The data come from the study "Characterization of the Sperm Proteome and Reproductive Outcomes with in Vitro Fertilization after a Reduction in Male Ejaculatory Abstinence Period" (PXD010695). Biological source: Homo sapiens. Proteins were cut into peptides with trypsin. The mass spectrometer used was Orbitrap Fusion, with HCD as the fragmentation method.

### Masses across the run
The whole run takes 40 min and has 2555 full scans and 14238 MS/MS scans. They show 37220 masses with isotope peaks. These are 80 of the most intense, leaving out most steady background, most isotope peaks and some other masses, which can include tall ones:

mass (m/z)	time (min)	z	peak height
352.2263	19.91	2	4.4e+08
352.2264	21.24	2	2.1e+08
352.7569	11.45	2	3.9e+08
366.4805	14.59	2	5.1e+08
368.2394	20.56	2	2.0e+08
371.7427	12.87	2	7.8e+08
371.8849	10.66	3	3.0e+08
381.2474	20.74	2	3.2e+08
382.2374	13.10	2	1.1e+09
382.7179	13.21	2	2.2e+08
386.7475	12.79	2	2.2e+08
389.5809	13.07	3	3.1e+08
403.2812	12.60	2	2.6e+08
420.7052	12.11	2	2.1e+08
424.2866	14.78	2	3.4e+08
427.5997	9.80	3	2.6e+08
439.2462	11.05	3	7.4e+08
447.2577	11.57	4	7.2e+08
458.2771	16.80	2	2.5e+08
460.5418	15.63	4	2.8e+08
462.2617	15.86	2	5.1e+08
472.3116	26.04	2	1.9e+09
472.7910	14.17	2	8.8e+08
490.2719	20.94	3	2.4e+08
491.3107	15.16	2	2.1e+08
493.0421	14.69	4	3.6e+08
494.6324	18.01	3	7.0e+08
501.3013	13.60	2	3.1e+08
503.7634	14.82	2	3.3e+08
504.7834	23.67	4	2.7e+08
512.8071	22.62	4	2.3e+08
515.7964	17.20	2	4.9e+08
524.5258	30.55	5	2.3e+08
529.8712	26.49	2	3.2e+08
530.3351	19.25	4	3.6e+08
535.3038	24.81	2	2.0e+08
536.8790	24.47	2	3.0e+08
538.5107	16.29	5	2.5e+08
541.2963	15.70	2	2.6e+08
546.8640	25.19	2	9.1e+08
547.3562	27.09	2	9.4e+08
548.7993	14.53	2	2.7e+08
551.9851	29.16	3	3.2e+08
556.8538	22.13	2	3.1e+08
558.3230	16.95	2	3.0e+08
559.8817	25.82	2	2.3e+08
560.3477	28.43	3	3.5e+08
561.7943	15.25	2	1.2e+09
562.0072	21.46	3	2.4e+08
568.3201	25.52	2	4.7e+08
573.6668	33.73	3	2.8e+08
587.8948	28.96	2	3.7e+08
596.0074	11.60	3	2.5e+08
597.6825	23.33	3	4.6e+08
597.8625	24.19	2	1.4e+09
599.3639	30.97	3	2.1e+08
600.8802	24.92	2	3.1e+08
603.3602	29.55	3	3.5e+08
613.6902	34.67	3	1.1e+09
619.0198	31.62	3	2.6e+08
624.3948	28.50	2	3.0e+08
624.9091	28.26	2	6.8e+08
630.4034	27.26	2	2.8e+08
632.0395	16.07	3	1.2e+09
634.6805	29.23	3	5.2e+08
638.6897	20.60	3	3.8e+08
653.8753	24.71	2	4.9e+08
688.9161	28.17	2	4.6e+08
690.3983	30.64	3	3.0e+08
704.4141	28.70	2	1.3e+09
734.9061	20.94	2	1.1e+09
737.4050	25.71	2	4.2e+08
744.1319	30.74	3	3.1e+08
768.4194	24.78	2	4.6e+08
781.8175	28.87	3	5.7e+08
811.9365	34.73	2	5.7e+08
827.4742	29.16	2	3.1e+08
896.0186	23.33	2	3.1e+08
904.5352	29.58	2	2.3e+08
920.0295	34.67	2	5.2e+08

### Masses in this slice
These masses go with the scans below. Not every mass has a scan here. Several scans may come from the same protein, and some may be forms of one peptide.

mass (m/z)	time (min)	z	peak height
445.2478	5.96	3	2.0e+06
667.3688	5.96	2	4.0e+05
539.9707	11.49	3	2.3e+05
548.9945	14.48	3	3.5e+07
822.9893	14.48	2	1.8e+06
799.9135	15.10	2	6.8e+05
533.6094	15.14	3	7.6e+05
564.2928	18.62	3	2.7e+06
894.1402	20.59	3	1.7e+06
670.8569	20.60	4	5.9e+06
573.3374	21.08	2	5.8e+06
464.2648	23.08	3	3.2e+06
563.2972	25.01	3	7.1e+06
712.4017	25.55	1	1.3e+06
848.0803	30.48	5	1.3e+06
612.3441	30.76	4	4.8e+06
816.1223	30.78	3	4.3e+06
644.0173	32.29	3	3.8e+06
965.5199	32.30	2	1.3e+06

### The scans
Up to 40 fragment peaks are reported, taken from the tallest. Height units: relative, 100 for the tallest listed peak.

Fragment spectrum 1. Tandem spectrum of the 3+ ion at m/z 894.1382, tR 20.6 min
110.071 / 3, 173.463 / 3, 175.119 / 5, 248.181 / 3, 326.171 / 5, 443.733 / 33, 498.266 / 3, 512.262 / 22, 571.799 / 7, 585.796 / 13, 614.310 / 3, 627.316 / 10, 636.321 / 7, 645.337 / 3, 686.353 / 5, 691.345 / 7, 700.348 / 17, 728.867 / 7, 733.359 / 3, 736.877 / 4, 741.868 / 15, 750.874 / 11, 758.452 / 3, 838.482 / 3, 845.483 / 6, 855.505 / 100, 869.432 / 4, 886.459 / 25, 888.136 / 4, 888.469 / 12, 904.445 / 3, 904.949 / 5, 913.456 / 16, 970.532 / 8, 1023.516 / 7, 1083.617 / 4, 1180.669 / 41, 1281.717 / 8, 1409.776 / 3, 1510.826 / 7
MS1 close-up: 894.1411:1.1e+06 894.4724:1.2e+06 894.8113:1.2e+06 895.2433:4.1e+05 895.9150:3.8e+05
Sequence: [+229.1629]-RGEQADHFTQTPLDPGSQVLVR (0.99)
Identified fragments: y1+ (175.119); y7+ (758.452); y8+ (855.505); y9+ (970.532); y10+ (1083.617); y11+ (1180.669); y12+ (1281.717); y13+ (1409.776); y14+ (1510.826); b6+ (886.459); b6++ (443.733); b7+ (1023.516); b7++ (512.262); b8++ (585.796); b9++ (636.321); b10++ (700.348); b11++ (750.874); b14++ (913.456); y8-NH3+ (838.482); b6-NH3+ (869.432); b9-H2O++ (627.316); b10-H2O++ (691.345); b11-H2O++ (741.868); b14-H2O++ (904.445); b14-NH3++ (904.949); parent-H2O+++ (888.136); parent-NH3+++ (888.469); internal PLD (326.171); H immonium (110.071)

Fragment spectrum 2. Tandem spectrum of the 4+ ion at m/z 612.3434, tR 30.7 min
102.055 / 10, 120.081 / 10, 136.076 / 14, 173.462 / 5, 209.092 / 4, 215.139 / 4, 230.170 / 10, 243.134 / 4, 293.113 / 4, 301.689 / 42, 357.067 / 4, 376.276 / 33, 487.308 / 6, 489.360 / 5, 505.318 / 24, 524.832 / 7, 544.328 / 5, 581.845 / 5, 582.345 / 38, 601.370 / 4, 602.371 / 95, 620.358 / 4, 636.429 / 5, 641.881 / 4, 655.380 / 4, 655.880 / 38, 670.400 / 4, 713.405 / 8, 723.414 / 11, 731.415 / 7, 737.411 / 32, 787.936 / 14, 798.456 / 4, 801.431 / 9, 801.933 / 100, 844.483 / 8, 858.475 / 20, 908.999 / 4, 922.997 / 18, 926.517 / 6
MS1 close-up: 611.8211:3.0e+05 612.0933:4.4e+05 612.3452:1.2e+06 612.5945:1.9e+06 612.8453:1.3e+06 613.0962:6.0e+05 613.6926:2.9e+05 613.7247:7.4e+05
Sequence: [+229.1629]-QSVFK[+229.1629]DFYELEPEK[+229.1629] (0.99)
Identified fragments: y1+ (376.276); y2+ (505.318); y3+ (602.371); y3++ (301.689); y4+ (731.415); b3+ (544.328); b5++ (524.832); b6++ (582.345); b7++ (655.880); b8++ (737.411); b9++ (801.933); b10++ (858.475); b11++ (922.997); y2-H2O+ (487.308); y4-H2O+ (713.405); internal EL-CO (215.139); internal EL (243.134); internal YE (293.113); internal FK[+229.1629]D (620.358); E immonium (102.055); F immonium (120.081); Y immonium (136.076); tag ion (230.170)

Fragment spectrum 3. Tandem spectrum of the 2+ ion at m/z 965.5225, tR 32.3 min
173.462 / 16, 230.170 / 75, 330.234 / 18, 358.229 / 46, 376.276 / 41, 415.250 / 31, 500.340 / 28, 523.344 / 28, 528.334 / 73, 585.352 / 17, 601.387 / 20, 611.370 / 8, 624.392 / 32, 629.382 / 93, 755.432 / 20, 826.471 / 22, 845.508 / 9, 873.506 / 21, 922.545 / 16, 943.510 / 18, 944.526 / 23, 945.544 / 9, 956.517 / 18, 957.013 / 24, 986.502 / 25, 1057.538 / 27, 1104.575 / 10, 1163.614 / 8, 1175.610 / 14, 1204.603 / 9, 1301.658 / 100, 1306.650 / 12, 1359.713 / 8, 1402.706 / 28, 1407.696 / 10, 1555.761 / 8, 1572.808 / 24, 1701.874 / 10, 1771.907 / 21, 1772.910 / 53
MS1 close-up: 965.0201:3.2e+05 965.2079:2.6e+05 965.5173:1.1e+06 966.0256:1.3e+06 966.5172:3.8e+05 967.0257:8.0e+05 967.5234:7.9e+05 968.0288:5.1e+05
Sequence: [+229.1629]-QGLTPFAC[+57.0215]AMTFK[+229.1629] (0.99)
Identified fragments: y1+ (376.276); y2+ (523.344); y3+ (624.392); y4+ (755.432); y5+ (826.471); y6+ (986.502); y7+ (1057.538); y8+ (1204.603); y9+ (1301.658); y10+ (1402.706); y12+ (1572.808); b1+ (358.229); b2+ (415.250); b3+ (528.334); b4+ (629.382); b6+ (873.506); b8+ (1104.575); b9+ (1175.610); b10+ (1306.650); b11+ (1407.696); b4-H2O+ (611.370); a1+ (330.234); a3+ (500.340); a4+ (601.387); a6+ (845.508); parent-H2O++ (956.517); parent-NH3++ (957.013); tag ion (230.170)

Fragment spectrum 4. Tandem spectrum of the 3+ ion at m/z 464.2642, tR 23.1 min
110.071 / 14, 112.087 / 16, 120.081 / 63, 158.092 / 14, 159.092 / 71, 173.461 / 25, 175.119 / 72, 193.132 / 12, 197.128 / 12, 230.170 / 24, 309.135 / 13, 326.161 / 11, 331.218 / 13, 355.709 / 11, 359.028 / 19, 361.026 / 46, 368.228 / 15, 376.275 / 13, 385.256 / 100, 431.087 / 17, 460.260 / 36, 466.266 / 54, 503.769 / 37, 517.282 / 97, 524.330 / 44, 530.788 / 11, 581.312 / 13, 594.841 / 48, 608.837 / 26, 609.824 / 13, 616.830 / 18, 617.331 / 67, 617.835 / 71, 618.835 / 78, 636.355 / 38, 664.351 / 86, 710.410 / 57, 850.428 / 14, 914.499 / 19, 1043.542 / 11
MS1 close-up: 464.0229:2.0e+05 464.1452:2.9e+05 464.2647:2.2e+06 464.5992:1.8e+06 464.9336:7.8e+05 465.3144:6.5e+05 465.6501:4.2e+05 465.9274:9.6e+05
Sequence: [+229.1629]-TEGFWRPLR (0.99)
Identified fragments: y1+ (175.119); y3+ (385.256); y3++ (193.132); y7++ (466.266); y8++ (530.788); b1+ (331.218); b2+ (460.260); b3+ (517.282); b4+ (664.351); b5+ (850.428); b6++ (503.769); b8++ (608.837); y1-NH3+ (158.092); y3-NH3+ (368.228); y4-NH3+ (524.330); y5-NH3+ (710.410); y5-NH3++ (355.709); y7-NH3+ (914.499); y8-NH3+ (1043.542); a4+ (636.355); R-NH3 immonium (112.087); F immonium (120.081); W immonium (159.092); tag ion (230.170)

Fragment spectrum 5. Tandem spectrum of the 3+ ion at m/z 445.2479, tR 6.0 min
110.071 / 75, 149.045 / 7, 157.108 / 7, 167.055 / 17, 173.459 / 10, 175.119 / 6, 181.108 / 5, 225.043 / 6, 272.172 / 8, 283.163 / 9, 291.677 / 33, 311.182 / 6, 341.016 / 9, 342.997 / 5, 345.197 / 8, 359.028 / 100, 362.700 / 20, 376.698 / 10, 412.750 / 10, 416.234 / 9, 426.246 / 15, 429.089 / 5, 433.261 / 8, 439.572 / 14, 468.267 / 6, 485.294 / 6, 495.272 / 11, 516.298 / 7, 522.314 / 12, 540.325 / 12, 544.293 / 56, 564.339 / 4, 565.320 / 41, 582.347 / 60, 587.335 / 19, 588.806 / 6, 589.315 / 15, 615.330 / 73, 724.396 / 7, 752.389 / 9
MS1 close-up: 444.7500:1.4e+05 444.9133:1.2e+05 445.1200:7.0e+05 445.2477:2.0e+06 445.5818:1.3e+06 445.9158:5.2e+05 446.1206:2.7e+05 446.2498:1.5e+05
Sequence: [+229.1629]-DAQAHPGRPR (0.99)
Identified fragments: y1+ (175.119); y2+ (272.172); y4+ (485.294); y5+ (582.347); y5++ (291.677); y9++ (495.272); b1+ (345.197); b2+ (416.234); b3+ (544.293); b4+ (615.330); b5+ (752.389); b5++ (376.698); y1-H2O+ (157.108); y4-NH3+ (468.267); y5-NH3+ (565.320); y5-NH3++ (283.163); a3+ (516.298); a4+ (587.335); a5+ (724.396); parent-NH3+++ (439.572); internal PGR (311.182); H immonium (110.071)

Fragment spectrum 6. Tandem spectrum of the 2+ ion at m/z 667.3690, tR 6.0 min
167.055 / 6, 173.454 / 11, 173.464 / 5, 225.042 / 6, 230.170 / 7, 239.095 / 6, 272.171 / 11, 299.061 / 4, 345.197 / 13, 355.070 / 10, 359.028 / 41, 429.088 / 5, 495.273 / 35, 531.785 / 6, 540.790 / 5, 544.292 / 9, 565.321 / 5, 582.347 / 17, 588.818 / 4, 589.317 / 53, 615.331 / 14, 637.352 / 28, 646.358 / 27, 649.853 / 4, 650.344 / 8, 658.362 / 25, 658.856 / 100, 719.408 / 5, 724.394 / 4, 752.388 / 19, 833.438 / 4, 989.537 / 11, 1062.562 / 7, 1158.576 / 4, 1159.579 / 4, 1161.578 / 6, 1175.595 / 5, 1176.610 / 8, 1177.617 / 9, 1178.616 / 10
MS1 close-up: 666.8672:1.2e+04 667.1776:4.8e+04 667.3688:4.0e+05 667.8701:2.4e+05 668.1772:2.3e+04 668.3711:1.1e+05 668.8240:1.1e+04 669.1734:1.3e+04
Same neutral mass as scan 5, at another charge and at about the same time. The peaks in common include scan 5's b1+, b3+, b4+, b5+, y2+, y5+ and y9++.
Sequence: [+229.1629]-DAQAHPGRPR (0.99)
Identified fragments: y2+ (272.171); y5+ (582.347); y6+ (719.408); y9+ (989.537); y9++ (495.273); b1+ (345.197); b3+ (544.292); b4+ (615.331); b5+ (752.388); b8+ (1062.562); b8++ (531.785); y5-NH3+ (565.321); a5+ (724.394); parent-H2O++ (658.362); parent-NH3++ (658.856); tag ion (230.170)

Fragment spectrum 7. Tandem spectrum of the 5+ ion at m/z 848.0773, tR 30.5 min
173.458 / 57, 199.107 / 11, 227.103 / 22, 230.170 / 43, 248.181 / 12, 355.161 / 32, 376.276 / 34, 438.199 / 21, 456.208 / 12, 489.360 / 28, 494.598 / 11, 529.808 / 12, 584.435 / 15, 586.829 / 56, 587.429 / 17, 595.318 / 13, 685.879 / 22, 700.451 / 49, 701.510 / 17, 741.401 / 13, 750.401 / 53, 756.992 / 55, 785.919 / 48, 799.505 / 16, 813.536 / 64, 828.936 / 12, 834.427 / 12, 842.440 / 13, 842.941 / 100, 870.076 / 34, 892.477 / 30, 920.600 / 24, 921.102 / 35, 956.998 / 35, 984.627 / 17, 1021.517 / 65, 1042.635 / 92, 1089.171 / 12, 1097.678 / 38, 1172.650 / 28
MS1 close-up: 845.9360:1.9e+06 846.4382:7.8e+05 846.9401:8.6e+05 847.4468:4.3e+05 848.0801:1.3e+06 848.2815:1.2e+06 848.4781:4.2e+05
Sequence: [+229.1629]-K[+229.1629]PDC[+57.0215]VNPTEANVEEPEQTLLIK[+229.1629]PEDIVLK[+229.1629] via the M+1 peak (0.98)
Identified fragments: y1+ (376.276); y2+ (489.360); y4+ (701.510); y7+ (1042.635); y8++ (700.451); y9++ (756.992); y10++ (813.536); y11++ (870.076); y12++ (920.600); y13++ (984.627); y15++ (1097.678); b1+ (587.429); b3+ (799.505); b5++ (529.808); b6+ (1172.650); b6++ (586.829); b8++ (685.879); b9++ (750.401); b10++ (785.919); b11++ (842.941); b12++ (892.477); b13++ (956.998); b14++ (1021.517); y15-NH3++ (1089.171); b9-H2O++ (741.401); b11-NH3++ (834.427); internal PT (199.107); internal EP (227.103); internal PEQ (355.161); internal PEQT (456.208); internal LIK[+229.1629] (584.435); tag ion (230.170); y12++ isotope (921.102)

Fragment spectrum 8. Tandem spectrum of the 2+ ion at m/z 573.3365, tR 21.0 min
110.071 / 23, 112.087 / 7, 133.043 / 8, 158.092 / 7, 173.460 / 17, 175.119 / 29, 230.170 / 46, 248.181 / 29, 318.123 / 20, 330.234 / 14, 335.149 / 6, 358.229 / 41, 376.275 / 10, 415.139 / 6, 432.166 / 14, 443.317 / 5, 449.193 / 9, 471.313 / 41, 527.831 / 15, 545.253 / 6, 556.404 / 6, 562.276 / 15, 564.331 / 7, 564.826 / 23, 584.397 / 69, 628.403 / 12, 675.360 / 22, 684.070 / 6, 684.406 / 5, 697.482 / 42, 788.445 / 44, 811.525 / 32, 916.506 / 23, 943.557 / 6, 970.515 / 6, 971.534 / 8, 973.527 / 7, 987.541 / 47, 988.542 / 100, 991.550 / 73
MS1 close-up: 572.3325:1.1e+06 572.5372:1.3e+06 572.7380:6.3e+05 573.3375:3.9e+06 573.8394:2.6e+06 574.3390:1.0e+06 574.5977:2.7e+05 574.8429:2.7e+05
Sequence: [+229.1629]-QLLLNC[+57.0215]R (0.99)
Identified fragments: y1+ (175.119); y2+ (335.149); y3+ (449.193); y4+ (562.276); y5+ (675.360); y6+ (788.445); b1+ (358.229); b2+ (471.313); b3+ (584.397); b4+ (697.482); b5+ (811.525); y1-NH3+ (158.092); y2-NH3+ (318.123); y3-NH3+ (432.166); y4-NH3+ (545.253); a1+ (330.234); a2+ (443.317); a3+ (556.404); parent-H2O++ (564.331); parent-NH3++ (564.826); R-NH3 immonium (112.087); C(cam) immonium (133.043); tag ion (230.170)

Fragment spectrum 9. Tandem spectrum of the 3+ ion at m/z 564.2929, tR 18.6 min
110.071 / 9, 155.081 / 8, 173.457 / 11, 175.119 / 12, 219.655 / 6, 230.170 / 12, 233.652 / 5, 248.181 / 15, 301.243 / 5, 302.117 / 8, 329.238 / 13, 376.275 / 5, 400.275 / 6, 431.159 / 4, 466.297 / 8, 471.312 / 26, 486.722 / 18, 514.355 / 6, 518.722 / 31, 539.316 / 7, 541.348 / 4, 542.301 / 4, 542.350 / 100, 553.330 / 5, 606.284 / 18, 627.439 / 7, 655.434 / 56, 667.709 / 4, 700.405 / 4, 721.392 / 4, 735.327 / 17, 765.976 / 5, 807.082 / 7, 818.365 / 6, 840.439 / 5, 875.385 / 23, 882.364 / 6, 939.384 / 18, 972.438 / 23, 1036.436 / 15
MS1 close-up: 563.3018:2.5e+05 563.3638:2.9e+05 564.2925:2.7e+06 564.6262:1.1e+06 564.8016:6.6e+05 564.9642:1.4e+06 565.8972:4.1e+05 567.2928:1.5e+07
Sequence: [+229.1629]-VAAALPGM[+15.9949]ESTQDR (0.99)
Identified fragments: y1+ (175.119); y5+ (606.284); y6+ (735.327); y7+ (882.364); y8+ (939.384); y9+ (1036.436); y9++ (518.722); b1+ (329.238); b2+ (400.275); b3+ (471.312); b4+ (542.350); b5+ (655.434); y7-CH4SO+ (818.365); y8-CH4SO+ (875.385); y9-CH4SO+ (972.438); y9-CH4SO++ (486.722); a1+ (301.243); a4+ (514.355); a5+ (627.439); internal PG (155.081); internal PGM[+15.9949] (302.117); internal PGM[+15.9949]E (431.159); tag ion (230.170)

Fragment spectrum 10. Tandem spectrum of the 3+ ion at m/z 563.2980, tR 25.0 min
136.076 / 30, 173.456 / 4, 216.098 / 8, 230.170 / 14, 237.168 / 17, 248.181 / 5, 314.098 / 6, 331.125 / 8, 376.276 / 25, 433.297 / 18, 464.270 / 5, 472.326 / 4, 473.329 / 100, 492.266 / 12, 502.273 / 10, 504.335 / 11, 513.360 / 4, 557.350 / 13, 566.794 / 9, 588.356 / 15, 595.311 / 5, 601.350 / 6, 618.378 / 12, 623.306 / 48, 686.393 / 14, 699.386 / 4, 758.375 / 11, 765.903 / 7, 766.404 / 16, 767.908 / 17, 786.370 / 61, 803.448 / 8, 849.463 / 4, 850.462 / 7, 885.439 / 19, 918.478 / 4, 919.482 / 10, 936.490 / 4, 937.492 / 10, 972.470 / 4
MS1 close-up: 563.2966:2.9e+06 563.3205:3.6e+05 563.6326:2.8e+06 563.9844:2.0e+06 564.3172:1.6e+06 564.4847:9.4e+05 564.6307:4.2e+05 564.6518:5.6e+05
Sequence: [+229.1629]-DFMYVSQDPK[+229.1629] (0.99)
Identified fragments: y1+ (376.276); y2+ (473.329); y2++ (237.168); y3+ (588.356); y5+ (803.448); b2+ (492.266); b3+ (623.306); b4+ (786.370); b5+ (885.439); b6+ (972.470); y4-NH3+ (699.386); a2+ (464.270); a3+ (595.311); a4+ (758.375); internal SQ (216.098); internal SQD (331.125); Y immonium (136.076); tag ion (230.170)

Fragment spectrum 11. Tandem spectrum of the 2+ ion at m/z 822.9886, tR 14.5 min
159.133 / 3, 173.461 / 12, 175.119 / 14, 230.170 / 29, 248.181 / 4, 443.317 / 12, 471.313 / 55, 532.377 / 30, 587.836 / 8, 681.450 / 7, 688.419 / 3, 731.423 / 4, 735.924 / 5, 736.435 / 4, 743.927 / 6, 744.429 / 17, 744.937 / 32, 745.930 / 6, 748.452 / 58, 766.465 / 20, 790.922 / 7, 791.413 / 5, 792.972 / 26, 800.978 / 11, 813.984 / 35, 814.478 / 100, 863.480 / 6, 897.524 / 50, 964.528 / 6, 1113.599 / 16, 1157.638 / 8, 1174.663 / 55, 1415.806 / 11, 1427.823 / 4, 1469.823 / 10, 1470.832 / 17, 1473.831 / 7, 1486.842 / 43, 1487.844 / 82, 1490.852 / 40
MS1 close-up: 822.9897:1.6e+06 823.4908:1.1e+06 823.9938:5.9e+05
Sequence: [+42.0106]-AK[+229.1629]PLTDSEK[+229.1629]R (0.99)
Identified fragments: y1+ (175.119); y2+ (532.377); y4+ (748.452); y5+ (863.480); y6+ (964.528); y8+ (1174.663); y8++ (587.836); y9++ (766.465); b2+ (471.313); b4+ (681.450); b6+ (897.524); b8+ (1113.599); y4-NH3+ (731.423); y8-NH3+ (1157.638); a2+ (443.317); parent-H2O++ (813.984); parent-NH3++ (814.478); tag ion (230.170)

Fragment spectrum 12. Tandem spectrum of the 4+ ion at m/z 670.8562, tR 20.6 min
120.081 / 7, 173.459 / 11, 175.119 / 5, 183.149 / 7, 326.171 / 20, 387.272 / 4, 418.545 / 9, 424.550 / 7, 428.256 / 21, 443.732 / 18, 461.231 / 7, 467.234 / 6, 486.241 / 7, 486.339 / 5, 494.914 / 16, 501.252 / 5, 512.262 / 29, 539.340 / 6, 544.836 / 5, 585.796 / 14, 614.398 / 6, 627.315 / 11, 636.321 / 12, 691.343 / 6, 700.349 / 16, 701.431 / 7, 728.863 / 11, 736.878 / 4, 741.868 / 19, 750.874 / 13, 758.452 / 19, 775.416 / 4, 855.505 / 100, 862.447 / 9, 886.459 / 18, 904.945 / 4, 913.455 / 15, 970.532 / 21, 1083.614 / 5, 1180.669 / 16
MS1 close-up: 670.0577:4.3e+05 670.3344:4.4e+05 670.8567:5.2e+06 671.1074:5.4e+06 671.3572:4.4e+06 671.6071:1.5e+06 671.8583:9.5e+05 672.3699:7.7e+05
Same neutral mass as scan 1, at another charge and at about the same time. The peaks in common include that scan's b11++, b14++, y1+, y7+, y8+, y9+, y10+ and y11+.
Sequence: [+229.1629]-RGEQADHFTQTPLDPGSQVLVR (0.99)
Identified fragments: y1+ (175.119); y3+ (387.272); y4+ (486.339); y5+ (614.398); y6+ (701.431); y7+ (758.452); y8+ (855.505); y8++ (428.256); y9+ (970.532); y10+ (1083.614); y11+ (1180.669); b6+ (886.459); b6++ (443.732); b7++ (512.262); b8++ (585.796); b9++ (636.321); b9+++ (424.550); b10++ (700.349); b10+++ (467.234); b11++ (750.874); b14++ (913.455); b9-H2O++ (627.315); b10-H2O++ (691.343); b11-H2O++ (741.868); b14-NH3++ (904.945); internal PLD (326.171); F immonium (120.081)

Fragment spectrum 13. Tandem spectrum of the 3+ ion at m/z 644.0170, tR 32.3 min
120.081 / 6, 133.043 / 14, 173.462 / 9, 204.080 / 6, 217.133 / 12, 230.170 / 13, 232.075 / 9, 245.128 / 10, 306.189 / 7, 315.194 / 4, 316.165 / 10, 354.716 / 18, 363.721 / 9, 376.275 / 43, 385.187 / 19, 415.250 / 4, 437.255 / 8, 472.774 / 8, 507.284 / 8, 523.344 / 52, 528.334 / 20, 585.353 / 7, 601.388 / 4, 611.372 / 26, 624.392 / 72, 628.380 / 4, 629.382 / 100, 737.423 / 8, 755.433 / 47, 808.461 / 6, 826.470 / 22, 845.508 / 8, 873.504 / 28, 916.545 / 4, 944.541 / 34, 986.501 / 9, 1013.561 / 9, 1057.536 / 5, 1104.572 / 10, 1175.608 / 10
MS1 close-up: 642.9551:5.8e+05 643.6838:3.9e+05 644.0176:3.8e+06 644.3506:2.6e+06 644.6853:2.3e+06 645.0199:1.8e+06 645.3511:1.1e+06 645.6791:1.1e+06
The same neutral mass as scan 3, in a different charge state and at about the same time. Recurring here: scan 3's b9+, y1+, y2+, y3+, y4+, y5+, y6+ and y7+.
Sequence: [+229.1629]-QGLTPFAC[+57.0215]AMTFK[+229.1629] (0.99)
Identified fragments: y1+ (376.275); y2+ (523.344); y3+ (624.392); y4+ (755.433); y5+ (826.470); y6+ (986.501); y7+ (1057.536); b2+ (415.250); b3+ (528.334); b4+ (629.382); b6+ (873.504); b7+ (944.541); b8+ (1104.572); b9+ (1175.608); y4-H2O+ (737.423); y5-H2O+ (808.461); b4-H2O+ (611.372); a4+ (601.388); a6+ (845.508); a7+ (916.545); internal AC[+57.0215]-CO (204.080); internal PF-CO (217.133); internal AC[+57.0215] (232.075); internal PF (245.128); internal PFA (316.165); F immonium (120.081); C(cam) immonium (133.043); tag ion (230.170)

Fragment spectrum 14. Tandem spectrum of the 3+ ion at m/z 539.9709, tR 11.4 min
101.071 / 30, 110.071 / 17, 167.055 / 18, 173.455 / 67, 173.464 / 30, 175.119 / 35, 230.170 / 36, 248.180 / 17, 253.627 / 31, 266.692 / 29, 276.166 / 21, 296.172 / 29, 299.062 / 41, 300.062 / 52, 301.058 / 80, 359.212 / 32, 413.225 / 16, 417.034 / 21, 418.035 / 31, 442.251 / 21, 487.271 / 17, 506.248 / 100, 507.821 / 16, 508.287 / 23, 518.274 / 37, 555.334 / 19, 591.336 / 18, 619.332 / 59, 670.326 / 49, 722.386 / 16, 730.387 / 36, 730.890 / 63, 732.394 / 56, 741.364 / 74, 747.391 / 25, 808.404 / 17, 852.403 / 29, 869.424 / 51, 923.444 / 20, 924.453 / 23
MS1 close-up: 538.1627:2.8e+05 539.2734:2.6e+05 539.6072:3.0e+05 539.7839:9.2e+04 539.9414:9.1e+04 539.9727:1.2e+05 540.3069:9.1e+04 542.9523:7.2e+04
Sequence: [+229.1629]-EGAQNEVEK[+229.1629]R (0.90)
Identified fragments: y1+ (175.119); y2++ (266.692); b1+ (359.212); b3+ (487.271); Q immonium (101.071); tag ion (230.170)

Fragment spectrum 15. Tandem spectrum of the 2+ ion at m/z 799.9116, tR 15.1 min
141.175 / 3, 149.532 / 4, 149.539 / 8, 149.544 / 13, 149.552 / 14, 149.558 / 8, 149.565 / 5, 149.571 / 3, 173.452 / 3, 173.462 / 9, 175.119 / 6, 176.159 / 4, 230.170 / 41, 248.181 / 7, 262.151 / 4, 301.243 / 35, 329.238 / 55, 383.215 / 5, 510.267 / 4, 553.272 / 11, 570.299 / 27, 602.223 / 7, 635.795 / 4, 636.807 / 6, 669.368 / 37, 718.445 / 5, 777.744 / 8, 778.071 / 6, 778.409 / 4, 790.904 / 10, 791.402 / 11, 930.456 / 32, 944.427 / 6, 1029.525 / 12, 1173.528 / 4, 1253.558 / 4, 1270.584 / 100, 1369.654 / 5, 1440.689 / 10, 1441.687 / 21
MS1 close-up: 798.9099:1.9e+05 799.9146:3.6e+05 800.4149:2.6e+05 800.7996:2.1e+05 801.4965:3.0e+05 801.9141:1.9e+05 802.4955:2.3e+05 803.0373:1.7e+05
Sequence: [+229.1629]-VPTQC[+57.0215]DVPPNSR (0.99)
Identified fragments: y1+ (175.119); y2+ (262.151); y5+ (570.299); y6+ (669.368); y8+ (944.427); y10+ (1173.528); y11+ (1270.584); y11++ (635.795); b1+ (329.238); b6+ (930.456); b7+ (1029.525); y5-NH3+ (553.272); y11-NH3+ (1253.558); a1+ (301.243); parent-H2O++ (790.904); parent-NH3++ (791.402); internal PTQC[+57.0215]D (602.223); tag ion (230.170)

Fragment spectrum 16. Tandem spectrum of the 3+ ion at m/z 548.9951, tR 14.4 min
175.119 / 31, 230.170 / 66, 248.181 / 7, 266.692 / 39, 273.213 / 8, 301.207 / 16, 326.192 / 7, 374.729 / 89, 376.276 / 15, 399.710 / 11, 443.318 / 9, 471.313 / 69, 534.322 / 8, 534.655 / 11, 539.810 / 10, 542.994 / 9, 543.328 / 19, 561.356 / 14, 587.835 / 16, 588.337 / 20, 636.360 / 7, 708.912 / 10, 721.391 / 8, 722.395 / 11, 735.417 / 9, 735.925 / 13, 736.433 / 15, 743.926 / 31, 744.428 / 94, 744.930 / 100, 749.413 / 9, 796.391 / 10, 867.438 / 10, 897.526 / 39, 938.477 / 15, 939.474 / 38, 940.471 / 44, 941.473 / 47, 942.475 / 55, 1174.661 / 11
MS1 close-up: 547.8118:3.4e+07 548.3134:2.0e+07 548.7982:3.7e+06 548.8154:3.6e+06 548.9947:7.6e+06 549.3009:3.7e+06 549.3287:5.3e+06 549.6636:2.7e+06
The same neutral mass as scan 11, in a different charge state and at about the same time. Recurring here: that scan's b2+, b6+, y1+, y8+ and y8++.
Sequence: [+42.0106]-AK[+229.1629]PLTDSEK[+229.1629]R (0.90)
Identified fragments: y1+ (175.119); y2++ (266.692); y4++ (374.729); y8+ (1174.661); y8++ (587.835); b2+ (471.313); b6+ (897.526); b9++ (735.925); a2+ (443.318); parent-H2O+++ (542.994); tag ion (230.170); y8++ isotope (588.337); b9++ isotope (736.433)

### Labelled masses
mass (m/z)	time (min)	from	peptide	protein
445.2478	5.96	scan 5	[+229.1629]-DAQAHPGRPR	GAA
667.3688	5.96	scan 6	[+229.1629]-DAQAHPGRPR	GAA
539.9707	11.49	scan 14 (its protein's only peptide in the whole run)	[+229.1629]-EGAQNEVEK[+229.1629]R	AFG2A (rests on one peptide)
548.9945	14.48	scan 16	[+42.0106]-AK[+229.1629]PLTDSEK[+229.1629]R	PYGB
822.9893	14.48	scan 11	[+42.0106]-AK[+229.1629]PLTDSEK[+229.1629]R	PYGB
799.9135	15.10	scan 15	[+229.1629]-VPTQC[+57.0215]DVPPNSR	GAA
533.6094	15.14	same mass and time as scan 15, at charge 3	[+229.1629]-VPTQC[+57.0215]DVPPNSR	GAA
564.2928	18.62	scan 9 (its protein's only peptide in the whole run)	[+229.1629]-VAAALPGM[+15.9949]ESTQDR	RAB6A (rests on one peptide)
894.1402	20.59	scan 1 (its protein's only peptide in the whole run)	[+229.1629]-RGEQADHFTQTPLDPGSQVLVR	AARSD1 (rests on one peptide)
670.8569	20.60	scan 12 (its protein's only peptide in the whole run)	[+229.1629]-RGEQADHFTQTPLDPGSQVLVR	AARSD1 (rests on one peptide)
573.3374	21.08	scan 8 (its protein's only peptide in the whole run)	[+229.1629]-QLLLNC[+57.0215]R	FBXO6 (or a close relative) (rests on one peptide)
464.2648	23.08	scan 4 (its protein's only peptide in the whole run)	[+229.1629]-TEGFWRPLR	SLC25A37 (rests on one peptide)
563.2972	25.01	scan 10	[+229.1629]-DFMYVSQDPK[+229.1629]	HADHB
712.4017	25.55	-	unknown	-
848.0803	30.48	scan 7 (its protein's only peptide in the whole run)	[+229.1629]-K[+229.1629]PDC[+57.0215]VNPTEANVEEPEQTLLIK[+229.1629]PEDIVLK[+229.1629] via the M+1 peak	EFHB (rests on one peptide)
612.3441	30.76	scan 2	[+229.1629]-QSVFK[+229.1629]DFYELEPEK[+229.1629]	PYGB
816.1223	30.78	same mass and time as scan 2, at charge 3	[+229.1629]-QSVFK[+229.1629]DFYELEPEK[+229.1629]	PYGB
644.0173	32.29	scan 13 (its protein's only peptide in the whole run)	[+229.1629]-QGLTPFAC[+57.0215]AMTFK[+229.1629]	ANKFY1 (rests on one peptide)
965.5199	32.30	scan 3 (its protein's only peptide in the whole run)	[+229.1629]-QGLTPFAC[+57.0215]AMTFK[+229.1629]	ANKFY1 (rests on one peptide)

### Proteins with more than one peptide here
- Scans 2, 11 and 16: 2 peptides of Glycogen phosphorylase, brain form (PYGB, P11216). These scans cover residues 2-11 and 466-479 of its 843 residues.
- Scans 5, 6 and 15: 2 peptides of Lysosomal alpha-glucosidase (GAA, P10253). These scans cover residues 67-76 and 78-89 of its 952 residues.